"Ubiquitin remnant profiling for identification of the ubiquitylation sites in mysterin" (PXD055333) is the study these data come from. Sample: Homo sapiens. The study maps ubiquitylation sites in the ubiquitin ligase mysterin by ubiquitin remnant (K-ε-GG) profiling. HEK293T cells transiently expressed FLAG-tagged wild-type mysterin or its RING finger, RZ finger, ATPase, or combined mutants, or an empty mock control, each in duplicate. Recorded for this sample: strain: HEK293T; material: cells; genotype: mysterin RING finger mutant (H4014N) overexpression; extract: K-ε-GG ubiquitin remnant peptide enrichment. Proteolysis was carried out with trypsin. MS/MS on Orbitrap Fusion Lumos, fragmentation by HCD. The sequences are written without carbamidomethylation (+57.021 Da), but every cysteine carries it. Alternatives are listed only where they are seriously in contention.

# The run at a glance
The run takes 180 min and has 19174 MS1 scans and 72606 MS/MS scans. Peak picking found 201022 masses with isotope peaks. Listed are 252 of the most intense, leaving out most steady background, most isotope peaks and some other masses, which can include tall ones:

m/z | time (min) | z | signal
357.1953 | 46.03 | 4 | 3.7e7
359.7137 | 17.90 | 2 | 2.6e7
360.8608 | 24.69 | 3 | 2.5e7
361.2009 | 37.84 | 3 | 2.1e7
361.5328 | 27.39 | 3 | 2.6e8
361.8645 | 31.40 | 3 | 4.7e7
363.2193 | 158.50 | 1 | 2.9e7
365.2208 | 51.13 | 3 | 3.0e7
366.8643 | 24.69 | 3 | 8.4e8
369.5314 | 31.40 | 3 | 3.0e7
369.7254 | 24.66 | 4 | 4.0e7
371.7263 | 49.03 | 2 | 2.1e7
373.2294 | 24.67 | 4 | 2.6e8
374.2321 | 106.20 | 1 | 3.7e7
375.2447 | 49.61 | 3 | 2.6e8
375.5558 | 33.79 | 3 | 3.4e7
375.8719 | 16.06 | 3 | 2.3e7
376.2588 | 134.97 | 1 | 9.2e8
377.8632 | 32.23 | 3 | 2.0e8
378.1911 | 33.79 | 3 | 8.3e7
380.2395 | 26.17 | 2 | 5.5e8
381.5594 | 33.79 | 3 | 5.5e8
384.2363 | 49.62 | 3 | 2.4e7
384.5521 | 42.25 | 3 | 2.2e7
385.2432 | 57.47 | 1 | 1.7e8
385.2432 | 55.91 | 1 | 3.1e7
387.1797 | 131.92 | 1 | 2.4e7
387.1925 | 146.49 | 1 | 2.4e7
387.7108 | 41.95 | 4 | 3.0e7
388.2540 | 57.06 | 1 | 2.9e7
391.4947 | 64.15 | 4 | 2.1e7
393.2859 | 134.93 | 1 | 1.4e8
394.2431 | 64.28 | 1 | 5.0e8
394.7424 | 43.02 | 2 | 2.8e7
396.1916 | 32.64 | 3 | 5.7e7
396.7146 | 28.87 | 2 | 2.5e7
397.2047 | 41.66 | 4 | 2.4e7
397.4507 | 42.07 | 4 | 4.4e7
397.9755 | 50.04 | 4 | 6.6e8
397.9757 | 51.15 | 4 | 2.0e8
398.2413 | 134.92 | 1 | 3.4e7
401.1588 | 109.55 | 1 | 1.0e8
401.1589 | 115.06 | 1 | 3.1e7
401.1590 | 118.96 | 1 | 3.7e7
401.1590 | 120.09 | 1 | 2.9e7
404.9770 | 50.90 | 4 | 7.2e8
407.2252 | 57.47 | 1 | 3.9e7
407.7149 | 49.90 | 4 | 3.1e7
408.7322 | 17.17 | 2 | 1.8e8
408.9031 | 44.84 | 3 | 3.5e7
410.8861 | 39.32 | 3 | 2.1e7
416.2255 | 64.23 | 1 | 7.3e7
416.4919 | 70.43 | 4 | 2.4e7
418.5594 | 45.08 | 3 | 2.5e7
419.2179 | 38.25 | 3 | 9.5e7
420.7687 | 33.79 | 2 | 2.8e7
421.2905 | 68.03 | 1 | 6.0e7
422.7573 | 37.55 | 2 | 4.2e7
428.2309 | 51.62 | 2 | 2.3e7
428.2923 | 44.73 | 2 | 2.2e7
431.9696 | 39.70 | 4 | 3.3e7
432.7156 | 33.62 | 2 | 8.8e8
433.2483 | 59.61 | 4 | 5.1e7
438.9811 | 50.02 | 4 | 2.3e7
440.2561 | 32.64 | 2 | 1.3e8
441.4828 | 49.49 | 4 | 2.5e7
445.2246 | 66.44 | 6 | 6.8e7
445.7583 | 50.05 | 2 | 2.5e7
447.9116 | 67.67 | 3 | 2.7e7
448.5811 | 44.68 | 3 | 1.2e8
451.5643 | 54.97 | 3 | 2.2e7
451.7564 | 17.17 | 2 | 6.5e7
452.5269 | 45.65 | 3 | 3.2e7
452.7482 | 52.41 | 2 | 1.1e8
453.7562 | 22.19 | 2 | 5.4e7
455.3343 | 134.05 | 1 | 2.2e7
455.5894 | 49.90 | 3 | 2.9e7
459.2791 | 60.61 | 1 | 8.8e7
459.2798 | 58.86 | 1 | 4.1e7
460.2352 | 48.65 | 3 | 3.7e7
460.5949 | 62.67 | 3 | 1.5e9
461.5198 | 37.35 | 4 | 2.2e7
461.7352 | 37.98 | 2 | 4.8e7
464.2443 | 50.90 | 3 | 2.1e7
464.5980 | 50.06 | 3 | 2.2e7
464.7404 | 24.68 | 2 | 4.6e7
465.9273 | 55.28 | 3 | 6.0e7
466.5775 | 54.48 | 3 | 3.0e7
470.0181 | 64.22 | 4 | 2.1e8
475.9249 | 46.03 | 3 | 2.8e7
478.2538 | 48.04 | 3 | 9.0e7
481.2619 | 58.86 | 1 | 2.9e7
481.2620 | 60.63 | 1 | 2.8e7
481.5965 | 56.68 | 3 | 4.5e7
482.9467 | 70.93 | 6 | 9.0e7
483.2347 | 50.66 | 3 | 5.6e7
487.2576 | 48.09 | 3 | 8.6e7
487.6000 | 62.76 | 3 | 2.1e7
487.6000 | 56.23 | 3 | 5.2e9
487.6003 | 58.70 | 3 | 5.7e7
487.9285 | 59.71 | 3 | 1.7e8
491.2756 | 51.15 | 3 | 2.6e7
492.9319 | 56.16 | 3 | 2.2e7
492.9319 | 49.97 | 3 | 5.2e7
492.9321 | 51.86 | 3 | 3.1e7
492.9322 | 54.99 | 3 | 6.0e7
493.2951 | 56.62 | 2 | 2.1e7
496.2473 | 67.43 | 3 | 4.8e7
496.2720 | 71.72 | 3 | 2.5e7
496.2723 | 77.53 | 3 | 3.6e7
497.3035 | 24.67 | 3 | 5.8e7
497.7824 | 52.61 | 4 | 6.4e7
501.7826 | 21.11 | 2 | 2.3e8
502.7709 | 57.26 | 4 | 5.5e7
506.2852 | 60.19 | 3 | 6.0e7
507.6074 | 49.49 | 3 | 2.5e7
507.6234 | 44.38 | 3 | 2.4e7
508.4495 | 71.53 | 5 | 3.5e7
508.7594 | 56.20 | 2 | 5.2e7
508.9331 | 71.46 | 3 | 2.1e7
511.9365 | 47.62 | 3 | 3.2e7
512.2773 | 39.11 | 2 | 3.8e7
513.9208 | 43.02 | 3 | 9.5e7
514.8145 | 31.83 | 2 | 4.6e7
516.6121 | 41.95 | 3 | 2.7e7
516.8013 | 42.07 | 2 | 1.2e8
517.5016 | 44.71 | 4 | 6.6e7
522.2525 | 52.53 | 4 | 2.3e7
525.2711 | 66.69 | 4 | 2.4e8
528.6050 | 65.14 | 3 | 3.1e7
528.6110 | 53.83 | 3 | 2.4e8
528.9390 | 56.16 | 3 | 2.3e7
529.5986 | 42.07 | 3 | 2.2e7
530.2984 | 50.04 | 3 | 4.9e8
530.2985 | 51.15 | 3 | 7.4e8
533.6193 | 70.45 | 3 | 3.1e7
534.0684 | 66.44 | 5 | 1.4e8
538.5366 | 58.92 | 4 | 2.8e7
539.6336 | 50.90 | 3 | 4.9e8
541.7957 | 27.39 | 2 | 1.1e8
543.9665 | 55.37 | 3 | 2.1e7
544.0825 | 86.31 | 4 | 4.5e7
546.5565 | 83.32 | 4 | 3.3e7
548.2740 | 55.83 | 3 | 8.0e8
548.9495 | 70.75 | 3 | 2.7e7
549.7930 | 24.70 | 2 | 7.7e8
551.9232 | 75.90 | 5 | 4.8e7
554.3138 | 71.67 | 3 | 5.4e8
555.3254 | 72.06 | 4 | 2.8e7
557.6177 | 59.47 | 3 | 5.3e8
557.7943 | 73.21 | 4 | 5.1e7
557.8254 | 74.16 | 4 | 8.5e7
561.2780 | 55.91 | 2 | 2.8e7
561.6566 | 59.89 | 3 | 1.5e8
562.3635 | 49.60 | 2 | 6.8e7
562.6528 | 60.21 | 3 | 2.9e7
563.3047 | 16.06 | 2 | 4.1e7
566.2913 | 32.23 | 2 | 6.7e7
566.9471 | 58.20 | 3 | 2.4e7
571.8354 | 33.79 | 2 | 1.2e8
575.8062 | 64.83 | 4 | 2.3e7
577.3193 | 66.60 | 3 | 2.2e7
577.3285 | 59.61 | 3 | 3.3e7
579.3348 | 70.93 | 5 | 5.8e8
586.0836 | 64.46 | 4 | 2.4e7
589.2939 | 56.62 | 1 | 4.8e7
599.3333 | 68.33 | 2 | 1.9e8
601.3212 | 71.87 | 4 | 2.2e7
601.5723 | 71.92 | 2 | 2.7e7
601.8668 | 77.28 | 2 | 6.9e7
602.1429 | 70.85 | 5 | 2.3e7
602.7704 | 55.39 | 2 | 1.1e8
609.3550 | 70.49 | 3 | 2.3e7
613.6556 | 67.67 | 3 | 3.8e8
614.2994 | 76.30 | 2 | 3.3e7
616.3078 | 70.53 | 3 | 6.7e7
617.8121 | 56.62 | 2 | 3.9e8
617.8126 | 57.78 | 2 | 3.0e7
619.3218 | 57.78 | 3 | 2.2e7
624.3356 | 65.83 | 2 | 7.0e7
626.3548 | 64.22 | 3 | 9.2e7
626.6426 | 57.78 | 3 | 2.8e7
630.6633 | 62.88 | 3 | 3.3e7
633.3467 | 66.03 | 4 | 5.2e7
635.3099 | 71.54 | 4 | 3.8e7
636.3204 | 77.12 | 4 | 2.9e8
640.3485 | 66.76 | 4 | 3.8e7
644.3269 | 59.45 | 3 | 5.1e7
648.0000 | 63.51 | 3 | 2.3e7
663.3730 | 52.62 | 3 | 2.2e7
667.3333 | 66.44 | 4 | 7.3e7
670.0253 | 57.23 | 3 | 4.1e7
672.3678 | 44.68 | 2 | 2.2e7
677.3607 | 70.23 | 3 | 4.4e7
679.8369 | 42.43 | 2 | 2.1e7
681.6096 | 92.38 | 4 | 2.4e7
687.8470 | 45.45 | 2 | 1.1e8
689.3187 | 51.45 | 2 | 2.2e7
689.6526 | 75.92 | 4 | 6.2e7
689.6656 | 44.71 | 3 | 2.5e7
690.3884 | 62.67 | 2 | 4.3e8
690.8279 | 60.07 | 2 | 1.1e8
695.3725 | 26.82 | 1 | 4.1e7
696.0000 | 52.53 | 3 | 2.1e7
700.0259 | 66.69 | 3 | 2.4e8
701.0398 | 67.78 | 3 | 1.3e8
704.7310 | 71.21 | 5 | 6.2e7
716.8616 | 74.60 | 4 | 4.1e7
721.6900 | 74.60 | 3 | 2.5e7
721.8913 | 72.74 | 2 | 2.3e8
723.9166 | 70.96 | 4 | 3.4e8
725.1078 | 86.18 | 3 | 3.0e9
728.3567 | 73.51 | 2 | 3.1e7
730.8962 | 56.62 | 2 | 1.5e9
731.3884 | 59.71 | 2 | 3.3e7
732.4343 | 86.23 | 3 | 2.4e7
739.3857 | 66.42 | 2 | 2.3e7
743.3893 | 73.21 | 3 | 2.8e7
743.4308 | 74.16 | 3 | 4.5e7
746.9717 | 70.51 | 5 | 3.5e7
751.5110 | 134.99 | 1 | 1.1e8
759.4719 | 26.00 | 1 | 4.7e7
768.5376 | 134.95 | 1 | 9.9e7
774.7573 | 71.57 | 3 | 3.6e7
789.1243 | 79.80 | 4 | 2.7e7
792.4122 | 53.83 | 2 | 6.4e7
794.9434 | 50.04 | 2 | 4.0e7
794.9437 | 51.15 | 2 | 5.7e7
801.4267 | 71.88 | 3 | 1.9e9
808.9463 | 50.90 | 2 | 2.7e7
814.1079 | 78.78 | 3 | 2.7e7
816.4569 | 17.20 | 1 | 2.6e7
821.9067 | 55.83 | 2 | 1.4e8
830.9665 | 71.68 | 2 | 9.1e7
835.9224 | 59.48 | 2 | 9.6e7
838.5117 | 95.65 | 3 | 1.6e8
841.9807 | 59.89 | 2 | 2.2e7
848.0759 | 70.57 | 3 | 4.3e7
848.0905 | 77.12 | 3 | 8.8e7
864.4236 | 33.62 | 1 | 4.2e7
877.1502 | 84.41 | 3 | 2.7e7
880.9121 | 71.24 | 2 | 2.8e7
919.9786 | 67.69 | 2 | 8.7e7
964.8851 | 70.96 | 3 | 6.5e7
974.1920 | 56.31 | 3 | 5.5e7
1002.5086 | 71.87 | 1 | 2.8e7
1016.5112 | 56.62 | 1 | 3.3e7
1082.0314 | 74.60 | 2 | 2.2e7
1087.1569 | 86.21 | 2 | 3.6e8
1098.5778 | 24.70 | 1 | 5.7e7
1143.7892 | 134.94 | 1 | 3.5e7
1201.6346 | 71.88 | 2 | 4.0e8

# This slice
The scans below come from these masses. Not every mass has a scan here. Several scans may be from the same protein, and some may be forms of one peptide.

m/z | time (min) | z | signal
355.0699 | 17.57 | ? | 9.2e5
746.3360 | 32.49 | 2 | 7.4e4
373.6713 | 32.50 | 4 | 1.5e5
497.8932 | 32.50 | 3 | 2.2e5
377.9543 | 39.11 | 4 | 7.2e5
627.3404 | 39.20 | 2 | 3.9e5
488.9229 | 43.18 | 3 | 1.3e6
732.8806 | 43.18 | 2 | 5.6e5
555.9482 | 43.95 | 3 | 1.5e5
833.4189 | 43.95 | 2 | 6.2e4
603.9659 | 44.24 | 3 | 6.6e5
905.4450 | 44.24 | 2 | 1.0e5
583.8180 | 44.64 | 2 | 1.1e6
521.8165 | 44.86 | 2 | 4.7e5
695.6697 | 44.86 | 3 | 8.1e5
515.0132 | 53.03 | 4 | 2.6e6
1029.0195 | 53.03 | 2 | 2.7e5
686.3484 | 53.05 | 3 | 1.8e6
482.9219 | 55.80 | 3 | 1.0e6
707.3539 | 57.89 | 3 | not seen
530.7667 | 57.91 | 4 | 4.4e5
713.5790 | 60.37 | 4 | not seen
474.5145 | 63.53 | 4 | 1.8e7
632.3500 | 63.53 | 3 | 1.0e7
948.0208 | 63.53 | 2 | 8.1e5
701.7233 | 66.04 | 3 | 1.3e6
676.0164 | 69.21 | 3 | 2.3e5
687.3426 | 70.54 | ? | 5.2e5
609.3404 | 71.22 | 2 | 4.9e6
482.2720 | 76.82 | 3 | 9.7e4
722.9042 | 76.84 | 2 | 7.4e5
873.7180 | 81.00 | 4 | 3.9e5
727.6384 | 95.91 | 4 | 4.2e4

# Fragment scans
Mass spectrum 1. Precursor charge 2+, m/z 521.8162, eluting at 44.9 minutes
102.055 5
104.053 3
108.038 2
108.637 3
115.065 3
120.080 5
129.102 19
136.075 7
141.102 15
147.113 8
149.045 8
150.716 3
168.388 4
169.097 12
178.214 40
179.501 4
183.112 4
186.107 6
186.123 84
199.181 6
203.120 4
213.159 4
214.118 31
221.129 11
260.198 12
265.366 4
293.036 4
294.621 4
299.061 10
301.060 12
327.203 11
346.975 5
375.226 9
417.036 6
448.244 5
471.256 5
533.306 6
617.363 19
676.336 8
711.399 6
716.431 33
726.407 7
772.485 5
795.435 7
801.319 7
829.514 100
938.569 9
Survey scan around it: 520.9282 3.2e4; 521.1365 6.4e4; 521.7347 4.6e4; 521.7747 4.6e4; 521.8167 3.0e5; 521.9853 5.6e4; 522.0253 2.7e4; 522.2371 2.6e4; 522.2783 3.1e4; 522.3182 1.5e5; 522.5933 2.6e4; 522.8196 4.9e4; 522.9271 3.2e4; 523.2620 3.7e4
Peak assignments: y1 +K = 147.11, y2 +L = 260.20, y3 +D = 375.23, y4 +K(gg) = 617.36, y5 +V = 716.43, y6 +L = 829.51, b2 +NV = 214.12, b3 +L = 327.20, y1-H2O = 129.10, a2 = 186.12, int. VL = 213.16, int. K(gg)DL = 471.26
Best match: NVLVK(gg)DLK, high, 99%

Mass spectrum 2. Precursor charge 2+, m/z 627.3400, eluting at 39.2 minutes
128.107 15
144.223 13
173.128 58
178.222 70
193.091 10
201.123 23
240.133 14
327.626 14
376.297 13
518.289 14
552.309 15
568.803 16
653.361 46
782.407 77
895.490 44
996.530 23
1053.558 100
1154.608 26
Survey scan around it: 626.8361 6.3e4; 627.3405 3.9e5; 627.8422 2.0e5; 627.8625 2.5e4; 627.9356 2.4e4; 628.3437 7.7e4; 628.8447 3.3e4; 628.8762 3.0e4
Peak assignments: y3 +K(gg)YK = 552.31, y4 +T = 653.36, y5 +E = 782.41, y6 +L = 895.49, y7 +T = 996.53, y8 +G = 1053.56, y9 +T = 1154.61, b2 +VT = 201.12, y9-H2O^2+ = 568.80, b3-H2O = 240.13, a2 = 173.13
Best match: VTGTLETK(gg)YK, medium, 70%; or VTGTLETKYK(gg), very low, 25%
The peaks do not settle the modification site.

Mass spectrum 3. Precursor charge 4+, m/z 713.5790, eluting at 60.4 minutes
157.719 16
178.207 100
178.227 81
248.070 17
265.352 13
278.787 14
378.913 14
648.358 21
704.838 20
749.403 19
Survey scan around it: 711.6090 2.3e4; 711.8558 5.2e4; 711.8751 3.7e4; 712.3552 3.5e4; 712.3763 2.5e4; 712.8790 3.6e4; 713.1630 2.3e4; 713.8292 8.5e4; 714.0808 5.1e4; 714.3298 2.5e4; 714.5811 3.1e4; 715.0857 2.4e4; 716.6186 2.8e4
Peak assignments: y6 = 648.36, y7 +T = 749.40, b2 +SC = 248.07
Best match: SCSGVEFSTSGSSNTDTGK(gg)VTGTLETK, low, 60%

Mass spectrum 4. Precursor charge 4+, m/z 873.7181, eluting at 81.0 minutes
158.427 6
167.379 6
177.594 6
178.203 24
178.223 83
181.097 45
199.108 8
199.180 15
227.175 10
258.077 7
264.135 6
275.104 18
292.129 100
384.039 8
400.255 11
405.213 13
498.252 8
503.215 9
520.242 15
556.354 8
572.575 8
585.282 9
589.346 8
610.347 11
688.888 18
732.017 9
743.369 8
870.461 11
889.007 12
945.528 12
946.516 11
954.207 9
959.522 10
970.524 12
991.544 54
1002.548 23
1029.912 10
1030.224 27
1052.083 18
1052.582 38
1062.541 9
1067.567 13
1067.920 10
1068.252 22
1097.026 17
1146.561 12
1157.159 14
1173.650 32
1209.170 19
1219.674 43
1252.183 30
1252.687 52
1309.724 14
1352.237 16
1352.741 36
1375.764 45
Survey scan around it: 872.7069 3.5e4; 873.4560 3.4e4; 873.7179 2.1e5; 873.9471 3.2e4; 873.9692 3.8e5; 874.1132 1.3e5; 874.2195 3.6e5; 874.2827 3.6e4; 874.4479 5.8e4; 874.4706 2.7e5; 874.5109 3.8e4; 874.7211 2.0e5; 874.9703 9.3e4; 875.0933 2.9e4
Peak assignments: y4 = 400.26, y5 +R = 556.35, y11 = 1219.67, y11^2+ = 610.35, y13 +GV = 1375.76, y18^2+ = 945.53, y19^2+ +N = 1002.55, y20^2+ +V = 1052.08, y23^2+ +SAK(gg) = 1252.18, y25^2+ +SI = 1352.24, y28^3+ +PTA = 991.54, y30^3+ +LD = 1067.57, b2 +YQ = 292.13, b3 +L = 405.21, b4 +D = 520.24, b2-NH3 = 275.10, b4-NH3 = 503.22, a2 = 264.14, int. PT-H2O = 181.10, int. PT = 199.11, int. LI-CO = 199.18, int. LI = 227.18, y20^2+ isotope = 1052.58, y23^2+ isotope = 1252.69, y25^2+ isotope = 1352.74
Best match: YQLDPTASISAK(gg)VNNSSLIGVGYTQTLRPGVK, fairly high, 90%

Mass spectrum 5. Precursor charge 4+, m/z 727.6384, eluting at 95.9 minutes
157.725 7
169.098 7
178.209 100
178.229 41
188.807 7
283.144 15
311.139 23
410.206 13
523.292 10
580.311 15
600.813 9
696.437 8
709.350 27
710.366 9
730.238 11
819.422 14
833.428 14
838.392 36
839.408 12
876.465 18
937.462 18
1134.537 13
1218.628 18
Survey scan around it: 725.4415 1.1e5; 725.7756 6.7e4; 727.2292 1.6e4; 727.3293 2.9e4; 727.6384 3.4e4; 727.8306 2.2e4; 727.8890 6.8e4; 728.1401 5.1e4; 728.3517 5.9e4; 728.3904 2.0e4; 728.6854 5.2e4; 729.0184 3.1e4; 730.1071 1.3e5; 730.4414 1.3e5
Peak assignments: y4 = 580.31, y5 +E = 709.35, y6 +E = 838.39, y7 +V = 937.46, y10 +PAL = 1218.63, b2 +YF = 311.14, b3 +V = 410.21, b4 +L = 523.29, y10-H2O^2+ = 600.81, a2 = 283.14, int. PA = 169.10
Best match: YFVLYKPPPK(gg)DNIPALVEEYLER, low, 50%; or YFVLYK(gg)PPPKDNIPALVEEYLER, low, 40%
The peaks do not settle the modification site.

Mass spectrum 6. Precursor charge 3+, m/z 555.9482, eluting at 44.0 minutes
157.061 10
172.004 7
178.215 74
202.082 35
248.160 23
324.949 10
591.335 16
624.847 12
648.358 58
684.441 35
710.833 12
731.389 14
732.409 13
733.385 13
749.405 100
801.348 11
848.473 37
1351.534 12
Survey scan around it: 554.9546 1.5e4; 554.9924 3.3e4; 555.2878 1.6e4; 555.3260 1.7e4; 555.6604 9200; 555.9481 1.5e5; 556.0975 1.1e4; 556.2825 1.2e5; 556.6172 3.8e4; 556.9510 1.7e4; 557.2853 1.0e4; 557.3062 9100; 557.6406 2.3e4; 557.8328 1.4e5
Peak assignments: y2 +TK = 248.16, y5 +TLE = 591.34, y6 +G = 648.36, y7 +T = 749.41, y8 +V = 848.47, y11^2+ +TGK(gg) = 624.85, b2 +SN = 202.08, y7-H2O = 731.39
Best match: SNTDTGK(gg)VTGTLETK, high, 99%

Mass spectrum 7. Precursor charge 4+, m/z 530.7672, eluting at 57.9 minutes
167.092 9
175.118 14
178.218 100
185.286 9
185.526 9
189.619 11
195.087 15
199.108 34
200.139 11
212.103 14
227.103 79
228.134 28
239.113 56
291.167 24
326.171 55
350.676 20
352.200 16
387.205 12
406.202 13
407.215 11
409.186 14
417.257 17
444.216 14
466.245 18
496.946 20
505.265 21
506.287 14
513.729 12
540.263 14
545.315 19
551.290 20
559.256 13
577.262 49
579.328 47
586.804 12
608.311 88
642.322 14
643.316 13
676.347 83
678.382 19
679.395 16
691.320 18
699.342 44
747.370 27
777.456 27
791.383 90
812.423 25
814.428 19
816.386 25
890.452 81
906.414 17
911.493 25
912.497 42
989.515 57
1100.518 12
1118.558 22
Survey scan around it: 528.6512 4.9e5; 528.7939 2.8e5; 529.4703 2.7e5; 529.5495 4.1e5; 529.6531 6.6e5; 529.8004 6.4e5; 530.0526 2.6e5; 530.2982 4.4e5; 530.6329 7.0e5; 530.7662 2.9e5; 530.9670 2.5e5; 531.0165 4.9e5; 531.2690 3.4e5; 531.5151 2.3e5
Peak assignments: y1 +R = 175.12, y2 +K(gg) = 417.26, y3 +Q = 545.32, y4 +M = 676.35, y5 +D = 791.38, y6 +V = 890.45, y7 +V = 989.52, y8 +E = 1118.56, y9^2+ +P = 608.31, b5 = 577.26, b7 +VA = 747.37, b5-H2O = 559.26, b8-H2O = 816.39, b8-NH3^2+ = 409.19, b9-H2O^2+ = 444.22, int. GVA = 228.13, int. PEV = 326.17, int. PEVVD = 540.26
Best match: KFDEGVASAPEVVDMQK(gg)R, high, 99%

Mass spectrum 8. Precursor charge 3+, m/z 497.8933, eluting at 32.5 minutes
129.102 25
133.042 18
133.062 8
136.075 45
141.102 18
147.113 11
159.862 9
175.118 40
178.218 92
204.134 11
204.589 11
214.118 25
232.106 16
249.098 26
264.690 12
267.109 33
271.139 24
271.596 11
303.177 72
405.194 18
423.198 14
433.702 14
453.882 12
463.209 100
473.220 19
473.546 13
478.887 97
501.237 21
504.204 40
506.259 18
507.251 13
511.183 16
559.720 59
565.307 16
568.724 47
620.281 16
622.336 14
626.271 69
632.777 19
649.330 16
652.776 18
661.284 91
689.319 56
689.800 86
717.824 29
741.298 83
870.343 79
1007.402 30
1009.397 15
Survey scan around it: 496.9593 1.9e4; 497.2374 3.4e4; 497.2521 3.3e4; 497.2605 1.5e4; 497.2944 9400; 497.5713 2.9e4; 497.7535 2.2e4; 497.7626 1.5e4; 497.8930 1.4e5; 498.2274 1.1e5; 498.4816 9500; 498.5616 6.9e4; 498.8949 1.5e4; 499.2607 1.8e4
Peak assignments: y1 +R = 175.12, y3 +GA = 303.18, y4 +C = 463.21, y4^2+ = 232.11, y5 +Y = 626.27, y6 +D = 741.30, y7 +E = 870.34, y8 +H = 1007.40, y8^2+ = 504.20, y9^2+ +E = 568.72, y10^2+ +K(gg) = 689.80, b4 = 622.34, b6^2+ +ED = 433.70, y9-H2O^2+ = 559.72, int. EH-H2O = 249.10, int. EH = 267.11, imm C(cam) = 133.04, imm Y = 136.08
Best match: LK(gg)EHEDYCGAR, high, 99%

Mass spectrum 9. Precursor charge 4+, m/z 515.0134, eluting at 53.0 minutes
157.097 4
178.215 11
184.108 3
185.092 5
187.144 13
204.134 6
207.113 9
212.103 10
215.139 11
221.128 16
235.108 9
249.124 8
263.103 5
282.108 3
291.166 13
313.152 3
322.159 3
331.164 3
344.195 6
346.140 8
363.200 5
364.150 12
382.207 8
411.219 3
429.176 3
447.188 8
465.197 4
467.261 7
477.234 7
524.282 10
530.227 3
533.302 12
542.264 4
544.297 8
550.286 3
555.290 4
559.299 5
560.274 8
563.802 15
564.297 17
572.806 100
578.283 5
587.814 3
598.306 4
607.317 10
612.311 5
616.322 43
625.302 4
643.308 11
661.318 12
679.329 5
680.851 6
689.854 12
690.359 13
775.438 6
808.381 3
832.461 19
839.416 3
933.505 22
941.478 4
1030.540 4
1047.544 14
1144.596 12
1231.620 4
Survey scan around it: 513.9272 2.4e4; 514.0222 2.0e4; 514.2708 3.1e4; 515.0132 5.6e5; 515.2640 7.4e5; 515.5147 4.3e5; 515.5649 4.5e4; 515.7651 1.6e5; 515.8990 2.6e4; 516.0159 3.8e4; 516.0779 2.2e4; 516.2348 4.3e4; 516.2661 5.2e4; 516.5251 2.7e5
Peak assignments: y2 +GK = 204.13, y3 +S = 291.17, y4 +K(gg) = 533.30, y5 +K(gg) = 775.44, y6 +G = 832.46, y7 +T = 933.51, y7^2+ = 467.26, y8 +N = 1047.54, y8^2+ = 524.28, y9 +P = 1144.60, y9^2+ = 572.81, y9^3+ = 382.21, y10 +S = 1231.62, y10^2+ = 616.32, y10^3+ = 411.22, y11^2+ +F = 689.85, b2 +LT = 215.14, b4 +FD = 477.23, b5 +T = 578.28, b6 +T = 679.33, y8-NH3 = 1030.54, y9-H2O^2+ = 563.80, y9-NH3^2+ = 564.30, y10-H2O^2+ = 607.32, y11-H2O^2+ = 680.85, y14-H2O^2+ = 839.42, b3-H2O = 344.20, b5-H2O = 560.27, b6-H2O = 661.32, b7-H2O = 808.38, a2 = 187.14, a5 = 550.29, int. SP-CO = 157.10, int. PN-CO = 184.11, int. SP = 185.09, int. FS-CO = 207.11, int. PN = 212.10, int. TF-CO = 221.13, int. FS = 235.11, int. TF = 249.12, int. FD = 263.10, int. PNT = 313.15, int. TFD-H2O = 346.14, int. TFD = 364.15, int. TFDT = 465.20, int. PNTGK(gg) = 612.31, y11^2+ isotope = 690.36
Best match: LTFDTTFSPNTGK(gg)K(gg)SGK, fairly high, 90%

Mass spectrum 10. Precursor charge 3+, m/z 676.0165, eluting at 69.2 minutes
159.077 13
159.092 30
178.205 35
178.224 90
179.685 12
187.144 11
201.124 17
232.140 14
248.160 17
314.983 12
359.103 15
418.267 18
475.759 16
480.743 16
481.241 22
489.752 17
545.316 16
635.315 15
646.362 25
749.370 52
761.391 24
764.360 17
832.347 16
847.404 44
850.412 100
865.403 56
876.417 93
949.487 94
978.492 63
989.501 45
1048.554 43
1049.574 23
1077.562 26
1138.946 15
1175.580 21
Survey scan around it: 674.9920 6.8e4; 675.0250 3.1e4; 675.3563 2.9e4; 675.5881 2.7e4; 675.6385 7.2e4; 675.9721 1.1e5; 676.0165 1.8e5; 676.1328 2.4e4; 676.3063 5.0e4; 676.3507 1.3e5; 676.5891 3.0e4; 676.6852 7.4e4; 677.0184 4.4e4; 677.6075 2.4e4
Peak assignments: y2 +TK = 248.16, y4 +GI = 418.27, y7 +SED = 749.37, y8 +T = 850.41, y9 +V = 949.49, y10 +V = 1048.55, b5 = 635.32, b6 +E = 764.36, b7 +T = 865.40, b8 +L = 978.49, b8^2+ = 489.75, b9 +V = 1077.56, y4-NH3^2+ = 201.12, y14-NH3^2+ = 761.39, b7-H2O = 847.40, b8-H2O^2+ = 480.74, b8-NH3^2+ = 481.24, int. TG = 159.08
Best match: K(gg)STGFETLVVTSEDGITK, high, 99%

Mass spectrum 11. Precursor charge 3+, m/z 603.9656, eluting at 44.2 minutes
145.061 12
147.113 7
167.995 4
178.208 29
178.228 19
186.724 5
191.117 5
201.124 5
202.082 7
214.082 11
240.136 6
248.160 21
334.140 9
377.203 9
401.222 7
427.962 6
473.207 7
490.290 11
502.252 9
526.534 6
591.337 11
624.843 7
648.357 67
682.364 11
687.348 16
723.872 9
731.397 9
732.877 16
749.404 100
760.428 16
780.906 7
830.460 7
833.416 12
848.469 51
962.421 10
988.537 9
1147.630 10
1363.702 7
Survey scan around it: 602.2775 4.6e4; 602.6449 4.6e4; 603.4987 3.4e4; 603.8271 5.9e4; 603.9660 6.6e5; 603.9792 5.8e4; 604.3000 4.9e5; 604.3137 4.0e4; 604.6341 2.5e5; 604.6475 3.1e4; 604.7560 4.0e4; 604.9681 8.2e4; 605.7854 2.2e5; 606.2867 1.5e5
Relative to scan 6, this peptide measures about 144.05 Da heavier. Shared peaks include scan 6's y2, y5, y6, y7, y8 and y11^2+.
Peak assignments: y1 +K = 147.11, y2 +T = 248.16, y3 +E = 377.20, y4 +L = 490.29, y5 +T = 591.34, y6 +G = 648.36, y7 +T = 749.40, y8 +V = 848.47, y10 +GK(gg) = 1147.63, y11^2+ +T = 624.84, y12 +D = 1363.70, y12^2+ = 682.36, y13^2+ +T = 732.88, y15^2+ +SN = 833.42, b2 +GS = 145.06, b9 = 962.42, y7-H2O = 731.40, y8-H2O = 830.46, y13-H2O^2+ = 723.87, y14-H2O^2+ = 780.91, b3-H2O = 214.08, int. VT = 201.12, int. SN = 202.08
Best match: GSSNTDTGK(gg)VTGTLETK, high, 99%

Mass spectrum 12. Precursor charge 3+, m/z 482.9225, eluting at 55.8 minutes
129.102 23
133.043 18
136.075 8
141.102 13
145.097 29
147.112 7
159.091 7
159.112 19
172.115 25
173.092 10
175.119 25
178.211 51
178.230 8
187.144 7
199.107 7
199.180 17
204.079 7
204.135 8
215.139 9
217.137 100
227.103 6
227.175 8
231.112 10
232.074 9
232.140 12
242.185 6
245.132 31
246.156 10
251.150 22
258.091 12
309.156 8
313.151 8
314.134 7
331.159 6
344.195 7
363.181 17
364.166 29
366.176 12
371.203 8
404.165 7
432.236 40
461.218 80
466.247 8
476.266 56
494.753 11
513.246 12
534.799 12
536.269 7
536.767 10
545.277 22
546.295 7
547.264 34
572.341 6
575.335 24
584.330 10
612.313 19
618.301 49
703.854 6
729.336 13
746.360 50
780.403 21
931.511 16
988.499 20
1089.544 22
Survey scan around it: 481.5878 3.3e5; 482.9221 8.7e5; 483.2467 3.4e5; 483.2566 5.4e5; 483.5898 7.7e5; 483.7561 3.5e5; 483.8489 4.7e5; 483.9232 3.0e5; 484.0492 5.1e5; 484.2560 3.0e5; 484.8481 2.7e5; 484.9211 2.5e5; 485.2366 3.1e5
Peak assignments: y1 +R = 175.12, y2 +A = 246.16, y3 +W = 432.24, y4 +D = 547.26, y5 +A = 618.30, y6 +Q = 746.36, y7 +K(gg) = 988.50, y7^2+ = 494.75, y8 +T = 1089.54, y8^2+ = 545.28, b2 +ML = 245.13, y6-NH3 = 729.34, y8-H2O^2+ = 536.27, y8-NH3^2+ = 536.77, a2 = 217.14, imm W = 159.09
Best match: MLITK(gg)QADWAR, high, 99%

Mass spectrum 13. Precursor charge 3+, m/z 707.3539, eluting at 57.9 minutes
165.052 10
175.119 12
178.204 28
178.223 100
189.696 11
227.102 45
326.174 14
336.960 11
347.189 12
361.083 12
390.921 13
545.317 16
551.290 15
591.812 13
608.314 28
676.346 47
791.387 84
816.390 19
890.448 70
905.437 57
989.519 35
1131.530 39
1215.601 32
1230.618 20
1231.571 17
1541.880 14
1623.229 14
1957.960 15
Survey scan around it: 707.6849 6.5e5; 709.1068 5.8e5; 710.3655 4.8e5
Same neutral mass as scan 7, at another charge and at about the same time. Recurring here: scan 7's y1, y3, y4, y5, y6, y7 and y9^2+.
Peak assignments: y1 +R = 175.12, y3 +QK(gg) = 545.32, y4 +M = 676.35, y5 +D = 791.39, y6 +V = 890.45, y7 +V = 989.52, y9 +PE = 1215.60, y9^2+ = 608.31, b9 = 905.44, b11 +PE = 1131.53, b12 +V = 1230.62, b8-H2O = 816.39, int. PE = 227.10
Best match: KFDEGVASAPEVVDMQK(gg)R, fairly high, 90%

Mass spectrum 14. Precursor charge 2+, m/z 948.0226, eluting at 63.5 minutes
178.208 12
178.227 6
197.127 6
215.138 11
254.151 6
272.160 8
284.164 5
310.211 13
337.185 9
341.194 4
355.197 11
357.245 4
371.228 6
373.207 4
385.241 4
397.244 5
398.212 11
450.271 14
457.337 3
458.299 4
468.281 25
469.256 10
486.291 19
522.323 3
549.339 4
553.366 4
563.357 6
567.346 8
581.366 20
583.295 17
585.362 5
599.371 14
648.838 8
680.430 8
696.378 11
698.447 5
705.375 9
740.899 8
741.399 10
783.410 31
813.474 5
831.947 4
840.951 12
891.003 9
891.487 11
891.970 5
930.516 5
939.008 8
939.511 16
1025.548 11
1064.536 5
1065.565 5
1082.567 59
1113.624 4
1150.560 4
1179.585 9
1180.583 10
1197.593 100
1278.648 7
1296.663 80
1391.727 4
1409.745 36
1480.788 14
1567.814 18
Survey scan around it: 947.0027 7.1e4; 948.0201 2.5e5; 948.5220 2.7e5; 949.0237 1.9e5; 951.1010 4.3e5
Peak assignments: y3 +GHK = 341.19, y4 +G = 398.21, y5 +A = 469.26, y6 +N = 583.30, y7 +I = 696.38, y8 +S = 783.41, y9 +K(gg) = 1025.55, y10 +G = 1082.57, y11 +D = 1197.59, y12 +V = 1296.66, y12^2+ = 648.84, y13 +L = 1409.75, y13^2+ = 705.38, y14 +A = 1480.79, y14^2+ = 740.90, y15 +S = 1567.81, y16^2+ +L = 840.95, y17^2+ +T = 891.49, b2 +LT = 215.14, b5 +LSA = 486.29, b6 +L = 599.37, b7 +V = 698.45, b8 +D = 813.47, y11-H2O = 1179.59, y11-NH3 = 1180.58, y12-H2O = 1278.65, y13-H2O = 1391.73, y16-H2O^2+ = 831.95, b2-H2O = 197.13, b3-H2O = 310.21, b4-H2O = 397.24, b5-H2O = 468.28, b6-H2O = 581.37, b7-H2O = 680.43, a5 = 458.30, precursor-H2O^2+ = 939.01, precursor-NH3^2+ = 939.51, int. LSA-H2O = 254.15, int. LSA = 272.16, int. SALV = 371.23, int. TLSA = 373.21, int. LSAL = 385.24, y14^2+ isotope = 741.40
Best match: LTLSALVDGK(gg)SINAGGHK, high, 99%

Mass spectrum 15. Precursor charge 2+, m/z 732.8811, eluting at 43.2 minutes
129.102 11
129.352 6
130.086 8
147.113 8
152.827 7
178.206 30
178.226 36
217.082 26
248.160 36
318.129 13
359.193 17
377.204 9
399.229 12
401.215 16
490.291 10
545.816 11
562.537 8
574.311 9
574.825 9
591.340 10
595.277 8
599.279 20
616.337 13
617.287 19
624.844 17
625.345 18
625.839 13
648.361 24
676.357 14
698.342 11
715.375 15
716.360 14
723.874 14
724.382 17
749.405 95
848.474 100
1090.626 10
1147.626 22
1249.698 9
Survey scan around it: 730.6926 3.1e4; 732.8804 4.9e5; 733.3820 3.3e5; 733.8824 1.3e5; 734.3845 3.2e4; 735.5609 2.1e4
Compared with scan 6, the neutral mass is about 201.08 Da lighter. Recurring here: that scan's y2, y5, y6, y7, y8 and y11^2+.
Peak assignments: y1 +K = 147.11, y2 +T = 248.16, y3 +E = 377.20, y4 +L = 490.29, y5 +T = 591.34, y6 +G = 648.36, y7 +T = 749.41, y8 +V = 848.47, y9 +K(gg) = 1090.63, y9^2+ = 545.82, y10 +G = 1147.63, y10^2+ = 574.31, y11^2+ +T = 624.84, b2 +TD = 217.08, b3 +T = 318.13, b5 +GK(gg) = 617.29, b6 +V = 716.36, y1-H2O = 129.10, y1-NH3 = 130.09, y3-H2O = 359.19, y11-NH3^2+ = 616.34, b5-H2O = 599.28, b6-H2O = 698.34, precursor-H2O^2+ = 723.87, precursor-NH3^2+ = 724.38, int. TGK(gg) = 401.22, y11^2+ isotope = 625.35
Best match: TDTGK(gg)VTGTLETK, high, 99%

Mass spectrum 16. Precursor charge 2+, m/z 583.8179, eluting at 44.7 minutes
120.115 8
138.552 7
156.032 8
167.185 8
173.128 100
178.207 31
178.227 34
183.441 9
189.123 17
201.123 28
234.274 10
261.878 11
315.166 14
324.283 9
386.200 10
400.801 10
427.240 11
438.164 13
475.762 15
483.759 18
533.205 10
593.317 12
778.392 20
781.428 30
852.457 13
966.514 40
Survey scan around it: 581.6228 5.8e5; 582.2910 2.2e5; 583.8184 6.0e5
Peak assignments: y2 +GL = 189.12, y7 = 781.43, y8 +A = 852.46, y9 +N = 966.51, y9^2+ = 483.76, b2 +SI = 201.12, b3 +N = 315.17, b4 +A = 386.20, a2 = 173.13
Best match: SINAGGHK(gg)VGL, medium, 70%

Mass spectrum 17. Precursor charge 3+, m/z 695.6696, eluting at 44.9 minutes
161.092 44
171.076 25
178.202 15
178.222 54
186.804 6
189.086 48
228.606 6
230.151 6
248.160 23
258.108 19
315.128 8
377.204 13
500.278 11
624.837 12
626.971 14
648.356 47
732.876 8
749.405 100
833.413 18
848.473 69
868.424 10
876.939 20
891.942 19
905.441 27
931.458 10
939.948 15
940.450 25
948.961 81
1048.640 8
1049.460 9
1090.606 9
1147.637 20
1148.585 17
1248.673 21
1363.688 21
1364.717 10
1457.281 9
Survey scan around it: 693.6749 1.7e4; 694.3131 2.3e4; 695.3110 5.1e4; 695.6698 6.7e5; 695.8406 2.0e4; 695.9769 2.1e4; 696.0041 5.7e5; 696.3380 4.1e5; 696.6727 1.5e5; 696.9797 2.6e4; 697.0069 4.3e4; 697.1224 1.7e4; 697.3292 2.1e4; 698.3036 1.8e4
Compared with scan 11, the neutral mass is about 275.11 Da heavier. Recurring here: scan 11's y6, y7, y8, y10, y11^2+, y12, y13^2+ and y15^2+.
Peak assignments: y2 +TK = 248.16, y3 +E = 377.20, y6 +GTL = 648.36, y7 +T = 749.41, y8 +V = 848.47, y9 +K(gg) = 1090.61, y10 +G = 1147.64, y11 +T = 1248.67, y11^2+ = 624.84, y12 +D = 1363.69, y13^2+ +T = 732.88, y15^2+ +SN = 833.41, y16^2+ +S = 876.94, y17^2+ +G = 905.44, y18^2+ +S = 948.96, b2 +ST = 189.09, y2-H2O = 230.15, y16-NH3^2+ = 868.42, y18-H2O^2+ = 939.95, y18-NH3^2+ = 940.45, b2-H2O = 171.08, b3-H2O = 258.11, b4-H2O = 315.13, a2 = 161.09, int. TGK(gg)V = 500.28
Best match: STSGSSNTDTGK(gg)VTGTLETK, high, 99%

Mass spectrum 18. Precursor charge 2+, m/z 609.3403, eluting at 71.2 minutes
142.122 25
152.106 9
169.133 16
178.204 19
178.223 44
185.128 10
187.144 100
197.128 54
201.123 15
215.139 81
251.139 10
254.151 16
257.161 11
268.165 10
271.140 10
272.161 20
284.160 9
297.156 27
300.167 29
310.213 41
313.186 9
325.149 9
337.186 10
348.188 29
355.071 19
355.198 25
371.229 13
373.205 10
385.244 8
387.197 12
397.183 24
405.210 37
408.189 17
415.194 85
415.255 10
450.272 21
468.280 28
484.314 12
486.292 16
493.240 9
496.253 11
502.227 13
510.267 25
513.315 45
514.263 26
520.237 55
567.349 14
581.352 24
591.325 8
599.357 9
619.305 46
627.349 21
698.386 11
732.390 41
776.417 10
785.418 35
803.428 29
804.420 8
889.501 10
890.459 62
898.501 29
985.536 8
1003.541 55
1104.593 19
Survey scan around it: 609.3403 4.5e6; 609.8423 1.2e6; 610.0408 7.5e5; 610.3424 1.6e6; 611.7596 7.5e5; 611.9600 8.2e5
Against scan 14, the neutral mass is about 677.36 Da lighter. Shared peaks include that scan's b2 and b5. Shifted by that mass: that scan's y9 to 348.19 (y2 here), y10 to 405.21 (y3 here), y11 to 520.24 (y4 here), y12 to 619.31 (y5 here), y13 to 732.39 (y6 here).
Peak assignments: y2 +K(gg)S = 348.19, y3 +G = 405.21, y4 +D = 520.24, y5 +V = 619.31, y6 +L = 732.39, y7 +A = 803.43, y8 +S = 890.46, y9 +L = 1003.54, y10 +T = 1104.59, b2 +LT = 215.14, b4 +LS = 415.26, b5 +A = 486.29, y3-H2O = 387.20, y4-H2O = 502.23, y7-H2O = 785.42, y9-H2O = 985.54, b2-H2O = 197.13, b3-H2O = 310.21, b5-H2O = 468.28, a2 = 187.14, int. AL = 185.13, int. LS = 201.12, int. LSA-H2O = 254.15, int. LSA = 272.16, int. GK(gg) = 300.17, int. SALV = 371.23, int. LSAL = 385.24, int. DGK(gg) = 415.19, int. VDGK(gg) = 514.26
Best match: LTLSALVDGK(gg)S, high, 99%

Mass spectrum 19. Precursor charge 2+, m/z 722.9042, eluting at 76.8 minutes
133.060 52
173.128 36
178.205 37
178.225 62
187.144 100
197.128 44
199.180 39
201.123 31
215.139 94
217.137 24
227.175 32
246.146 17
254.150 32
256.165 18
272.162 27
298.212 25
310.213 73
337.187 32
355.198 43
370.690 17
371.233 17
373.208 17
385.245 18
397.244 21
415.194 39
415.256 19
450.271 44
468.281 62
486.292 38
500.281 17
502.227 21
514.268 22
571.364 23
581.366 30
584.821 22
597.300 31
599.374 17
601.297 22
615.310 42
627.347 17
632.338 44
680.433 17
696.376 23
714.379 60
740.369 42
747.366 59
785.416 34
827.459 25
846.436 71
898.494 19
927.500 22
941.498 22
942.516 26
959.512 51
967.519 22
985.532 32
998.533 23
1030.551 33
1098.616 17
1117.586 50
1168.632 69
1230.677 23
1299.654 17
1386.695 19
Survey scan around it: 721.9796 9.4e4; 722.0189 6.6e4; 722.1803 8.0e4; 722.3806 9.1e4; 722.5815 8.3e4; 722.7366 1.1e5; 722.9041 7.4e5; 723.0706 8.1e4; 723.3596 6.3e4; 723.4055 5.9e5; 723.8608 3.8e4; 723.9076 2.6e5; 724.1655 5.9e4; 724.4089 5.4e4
Relative to scan 18, the neutral mass is about 227.13 Da heavier. Recurring here: that scan's b2, b4 and b5. Shifted by that mass: scan 18's y3 to 632.34 (y5 here), y4 to 747.37 (y6 here), y5 to 846.44 (y7 here), y6 to 959.51 (y8 here), y7 to 1030.55 (y9 here).
Peak assignments: y1 +N = 133.06, y2 +I = 246.15, y5 +GK(gg)S = 632.34, y6 +D = 747.37, y7 +V = 846.44, y8 +L = 959.51, y9 +A = 1030.55, y10 +S = 1117.59, y11 +L = 1230.68, b2 +LT = 215.14, b4 +LS = 415.26, b5 +A = 486.29, b6 +L = 599.37, y5-NH3 = 615.31, y8-H2O = 941.50, b2-H2O = 197.13, b3-H2O = 310.21, b4-H2O = 397.24, b5-H2O = 468.28, b6-H2O = 581.37, b7-H2O = 680.43, a2 = 187.14, precursor-NH3^2+ = 714.38, int. LS-CO = 173.13, int. LS = 201.12, int. LSA-H2O = 254.15, int. LSA = 272.16, int. TLSA = 373.21, int. LSAL = 385.25, int. DGK(gg) = 415.19, int. GK(gg)SI = 500.28, int. DGK(gg)S = 502.23
Best match: LTLSALVDGK(gg)SIN, high, 99%

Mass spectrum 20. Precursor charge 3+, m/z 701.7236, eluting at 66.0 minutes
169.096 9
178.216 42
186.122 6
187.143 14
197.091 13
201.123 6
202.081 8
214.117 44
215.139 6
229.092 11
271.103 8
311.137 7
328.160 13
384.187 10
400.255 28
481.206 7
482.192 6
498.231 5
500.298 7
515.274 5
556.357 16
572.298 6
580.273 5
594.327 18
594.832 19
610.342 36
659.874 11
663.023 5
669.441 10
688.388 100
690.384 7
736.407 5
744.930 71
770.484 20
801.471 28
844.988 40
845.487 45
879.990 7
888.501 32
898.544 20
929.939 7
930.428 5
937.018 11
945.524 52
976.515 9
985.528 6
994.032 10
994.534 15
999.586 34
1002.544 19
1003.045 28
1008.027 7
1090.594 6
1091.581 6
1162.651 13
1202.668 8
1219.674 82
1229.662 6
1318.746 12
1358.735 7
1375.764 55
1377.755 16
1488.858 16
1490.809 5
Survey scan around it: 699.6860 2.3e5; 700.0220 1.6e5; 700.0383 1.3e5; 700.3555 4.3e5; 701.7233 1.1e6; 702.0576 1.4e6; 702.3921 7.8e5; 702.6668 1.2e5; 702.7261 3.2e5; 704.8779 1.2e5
Against scan 4, this peptide measures about 1388.69 Da lighter. Shared peaks include scan 4's y4, y5, y11, y11^2+, y13, y18^2+ and y19^2+.
Peak assignments: y4 = 400.26, y5 +R = 556.36, y6 +L = 669.44, y7 +T = 770.48, y8 +Q = 898.54, y9 +T = 999.59, y9^2+ = 500.30, y10 +Y = 1162.65, y11 +G = 1219.67, y11^2+ = 610.34, y12 +V = 1318.75, y12^2+ = 659.87, y13 +G = 1375.76, y13^2+ = 688.39, y14 +I = 1488.86, y14^2+ = 744.93, y15^2+ +L = 801.47, y16^2+ +S = 844.99, y17^2+ +S = 888.50, y18^2+ +N = 945.52, y19^2+ +N = 1002.54, b2 +VN = 214.12, b3 +N = 328.16, y13-NH3 = 1358.74, y14-NH3^2+ = 736.41, y17-NH3^2+ = 879.99, y18-NH3^2+ = 937.02, y19-NH3^2+ = 994.03, b2-NH3 = 197.09, b3-NH3 = 311.14, a2 = 186.12, int. TL-CO = 187.14, int. SL = 201.12, int. NS = 202.08, int. TL = 215.14, int. NN = 229.09, y16^2+ isotope = 845.49, y19-NH3^2+ isotope = 994.53, y19^2+ isotope = 1003.05
Best match: VNNSSLIGVGYTQTLRPGVK, high, 99%

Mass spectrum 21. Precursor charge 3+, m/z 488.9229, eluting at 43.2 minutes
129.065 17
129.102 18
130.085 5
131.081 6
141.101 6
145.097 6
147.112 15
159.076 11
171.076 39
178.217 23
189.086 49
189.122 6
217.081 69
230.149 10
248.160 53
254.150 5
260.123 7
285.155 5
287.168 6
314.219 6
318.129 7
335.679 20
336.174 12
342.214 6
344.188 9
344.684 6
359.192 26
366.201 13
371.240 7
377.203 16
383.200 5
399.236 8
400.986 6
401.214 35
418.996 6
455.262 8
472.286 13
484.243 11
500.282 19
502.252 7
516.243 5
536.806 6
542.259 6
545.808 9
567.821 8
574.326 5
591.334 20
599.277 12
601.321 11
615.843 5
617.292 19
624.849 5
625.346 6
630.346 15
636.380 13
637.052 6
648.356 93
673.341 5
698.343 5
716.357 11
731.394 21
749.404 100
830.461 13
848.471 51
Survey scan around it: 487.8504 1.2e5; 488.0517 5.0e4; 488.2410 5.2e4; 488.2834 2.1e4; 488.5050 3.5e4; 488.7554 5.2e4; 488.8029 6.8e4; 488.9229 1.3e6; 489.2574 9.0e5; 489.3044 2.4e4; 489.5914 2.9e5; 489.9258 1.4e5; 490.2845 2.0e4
Same neutral mass as scan 15, in a different charge state and at about the same time. Recurring here: that scan's y2, y3, y5, y6, y7, y8, y9^2+ and y11^2+.
Peak assignments: y1 +K = 147.11, y2 +T = 248.16, y3 +E = 377.20, y5 +TL = 591.33, y6 +G = 648.36, y7 +T = 749.40, y8 +V = 848.47, y9^2+ +K(gg) = 545.81, y11^2+ +TG = 624.85, b2 +TD = 217.08, b3 +T = 318.13, b5 +GK(gg) = 617.29, b6 +V = 716.36, y1-H2O = 129.10, y1-NH3 = 130.09, y2-H2O = 230.15, y3-H2O = 359.19, y5-H2O^2+ = 287.17, y6-H2O = 630.35, y7-H2O = 731.39, y7-H2O^2+ = 366.20, y8-H2O = 830.46, y9-H2O^2+ = 536.81, y11-H2O^2+ = 615.84, b5-H2O = 599.28, b6-H2O = 698.34, a2 = 189.09, int. TG-CO = 131.08, int. TG = 159.08, int. TGT = 260.12, int. K(gg)V-CO = 314.22, int. K(gg)V = 342.21, int. TGK(gg)-H2O = 383.20, int. GK(gg)V = 399.24, int. TGK(gg) = 401.21, int. TGK(gg)V = 500.28, int. DTGK(gg) = 516.24, y11^2+ isotope = 625.35
Best match: TDTGK(gg)VTGTLETK, high, 99%

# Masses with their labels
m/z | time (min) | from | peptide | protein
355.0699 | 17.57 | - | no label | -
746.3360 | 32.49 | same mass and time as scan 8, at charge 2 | LK(gg)EHEDYCGAR | TRAFD1
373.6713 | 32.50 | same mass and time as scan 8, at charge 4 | LK(gg)EHEDYCGAR | TRAFD1
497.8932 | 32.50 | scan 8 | LK(gg)EHEDYCGAR | TRAFD1
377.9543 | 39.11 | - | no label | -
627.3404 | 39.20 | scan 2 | VTGTLETK(gg)YK (site uncertain) | VDAC2
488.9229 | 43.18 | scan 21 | TDTGK(gg)VTGTLETK | VDAC2
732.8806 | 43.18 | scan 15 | TDTGK(gg)VTGTLETK | VDAC2
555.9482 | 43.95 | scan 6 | SNTDTGK(gg)VTGTLETK | VDAC2
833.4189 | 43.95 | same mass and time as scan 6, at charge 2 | SNTDTGK(gg)VTGTLETK | VDAC2
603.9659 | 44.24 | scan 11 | GSSNTDTGK(gg)VTGTLETK | VDAC2
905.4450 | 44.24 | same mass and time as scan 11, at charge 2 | GSSNTDTGK(gg)VTGTLETK | VDAC2
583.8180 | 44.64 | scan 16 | SINAGGHK(gg)VGL (uncertain) | VDAC2, if the peptide is right
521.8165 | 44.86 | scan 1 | NVLVK(gg)DLK | TRAFD1
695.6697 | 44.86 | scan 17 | STSGSSNTDTGK(gg)VTGTLETK | VDAC2
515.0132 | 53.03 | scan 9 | LTFDTTFSPNTGK(gg)K(gg)SGK | VDAC2
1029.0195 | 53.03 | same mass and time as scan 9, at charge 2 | LTFDTTFSPNTGK(gg)K(gg)SGK | VDAC2
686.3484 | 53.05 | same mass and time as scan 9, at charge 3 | LTFDTTFSPNTGK(gg)K(gg)SGK | VDAC2
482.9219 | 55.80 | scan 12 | MLITK(gg)QADWAR | IFT122
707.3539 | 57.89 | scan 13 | KFDEGVASAPEVVDMQK(gg)R | ASCC2
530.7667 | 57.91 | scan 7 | KFDEGVASAPEVVDMQK(gg)R | ASCC2
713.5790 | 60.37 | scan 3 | SCSGVEFSTSGSSNTDTGK(gg)VTGTLETK (uncertain) | VDAC2, if the peptide is right
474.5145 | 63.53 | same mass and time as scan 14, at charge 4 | LTLSALVDGK(gg)SINAGGHK | VDAC2
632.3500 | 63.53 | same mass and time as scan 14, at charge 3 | LTLSALVDGK(gg)SINAGGHK | VDAC2
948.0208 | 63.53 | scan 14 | LTLSALVDGK(gg)SINAGGHK | VDAC2
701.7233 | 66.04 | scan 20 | VNNSSLIGVGYTQTLRPGVK | VDAC2
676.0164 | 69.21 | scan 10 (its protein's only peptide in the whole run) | K(gg)STGFETLVVTSEDGITK | ECI2 (rests on one peptide)
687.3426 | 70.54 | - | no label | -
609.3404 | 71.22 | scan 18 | LTLSALVDGK(gg)S | VDAC2
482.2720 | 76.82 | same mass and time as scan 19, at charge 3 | LTLSALVDGK(gg)SIN | VDAC2
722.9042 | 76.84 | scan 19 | LTLSALVDGK(gg)SIN | VDAC2
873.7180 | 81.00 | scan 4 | YQLDPTASISAK(gg)VNNSSLIGVGYTQTLRPGVK | VDAC2
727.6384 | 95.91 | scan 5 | YFVLYKPPPK(gg)DNIPALVEEYLER (site uncertain) | ASCC2

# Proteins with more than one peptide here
- Scans 1 and 8: 2 peptides of TRAF-type zinc finger domain-containing protein 1 (TRAFD1, O14545). These scans cover residues 102-112 and 122-129 of its 582 residues.
- Scans 2, 4, 6, 9, 11, 14, 15, 17, 18, 19, 20 and 21: 11 peptides of Non-selective voltage-gated ion channel VDAC2 (VDAC2, P45880). These scans cover residues 53-74, 108-124 and 236-285 of its 294 residues. Scans 3 and 16 may belong here too.
- Scans 5, 7 and 13: 2 peptides of Activating signal cointegrator 1 complex subunit 2 (ASCC2, Q9H1I8). These scans cover residues 36-58 and 101-118 of its 757 residues.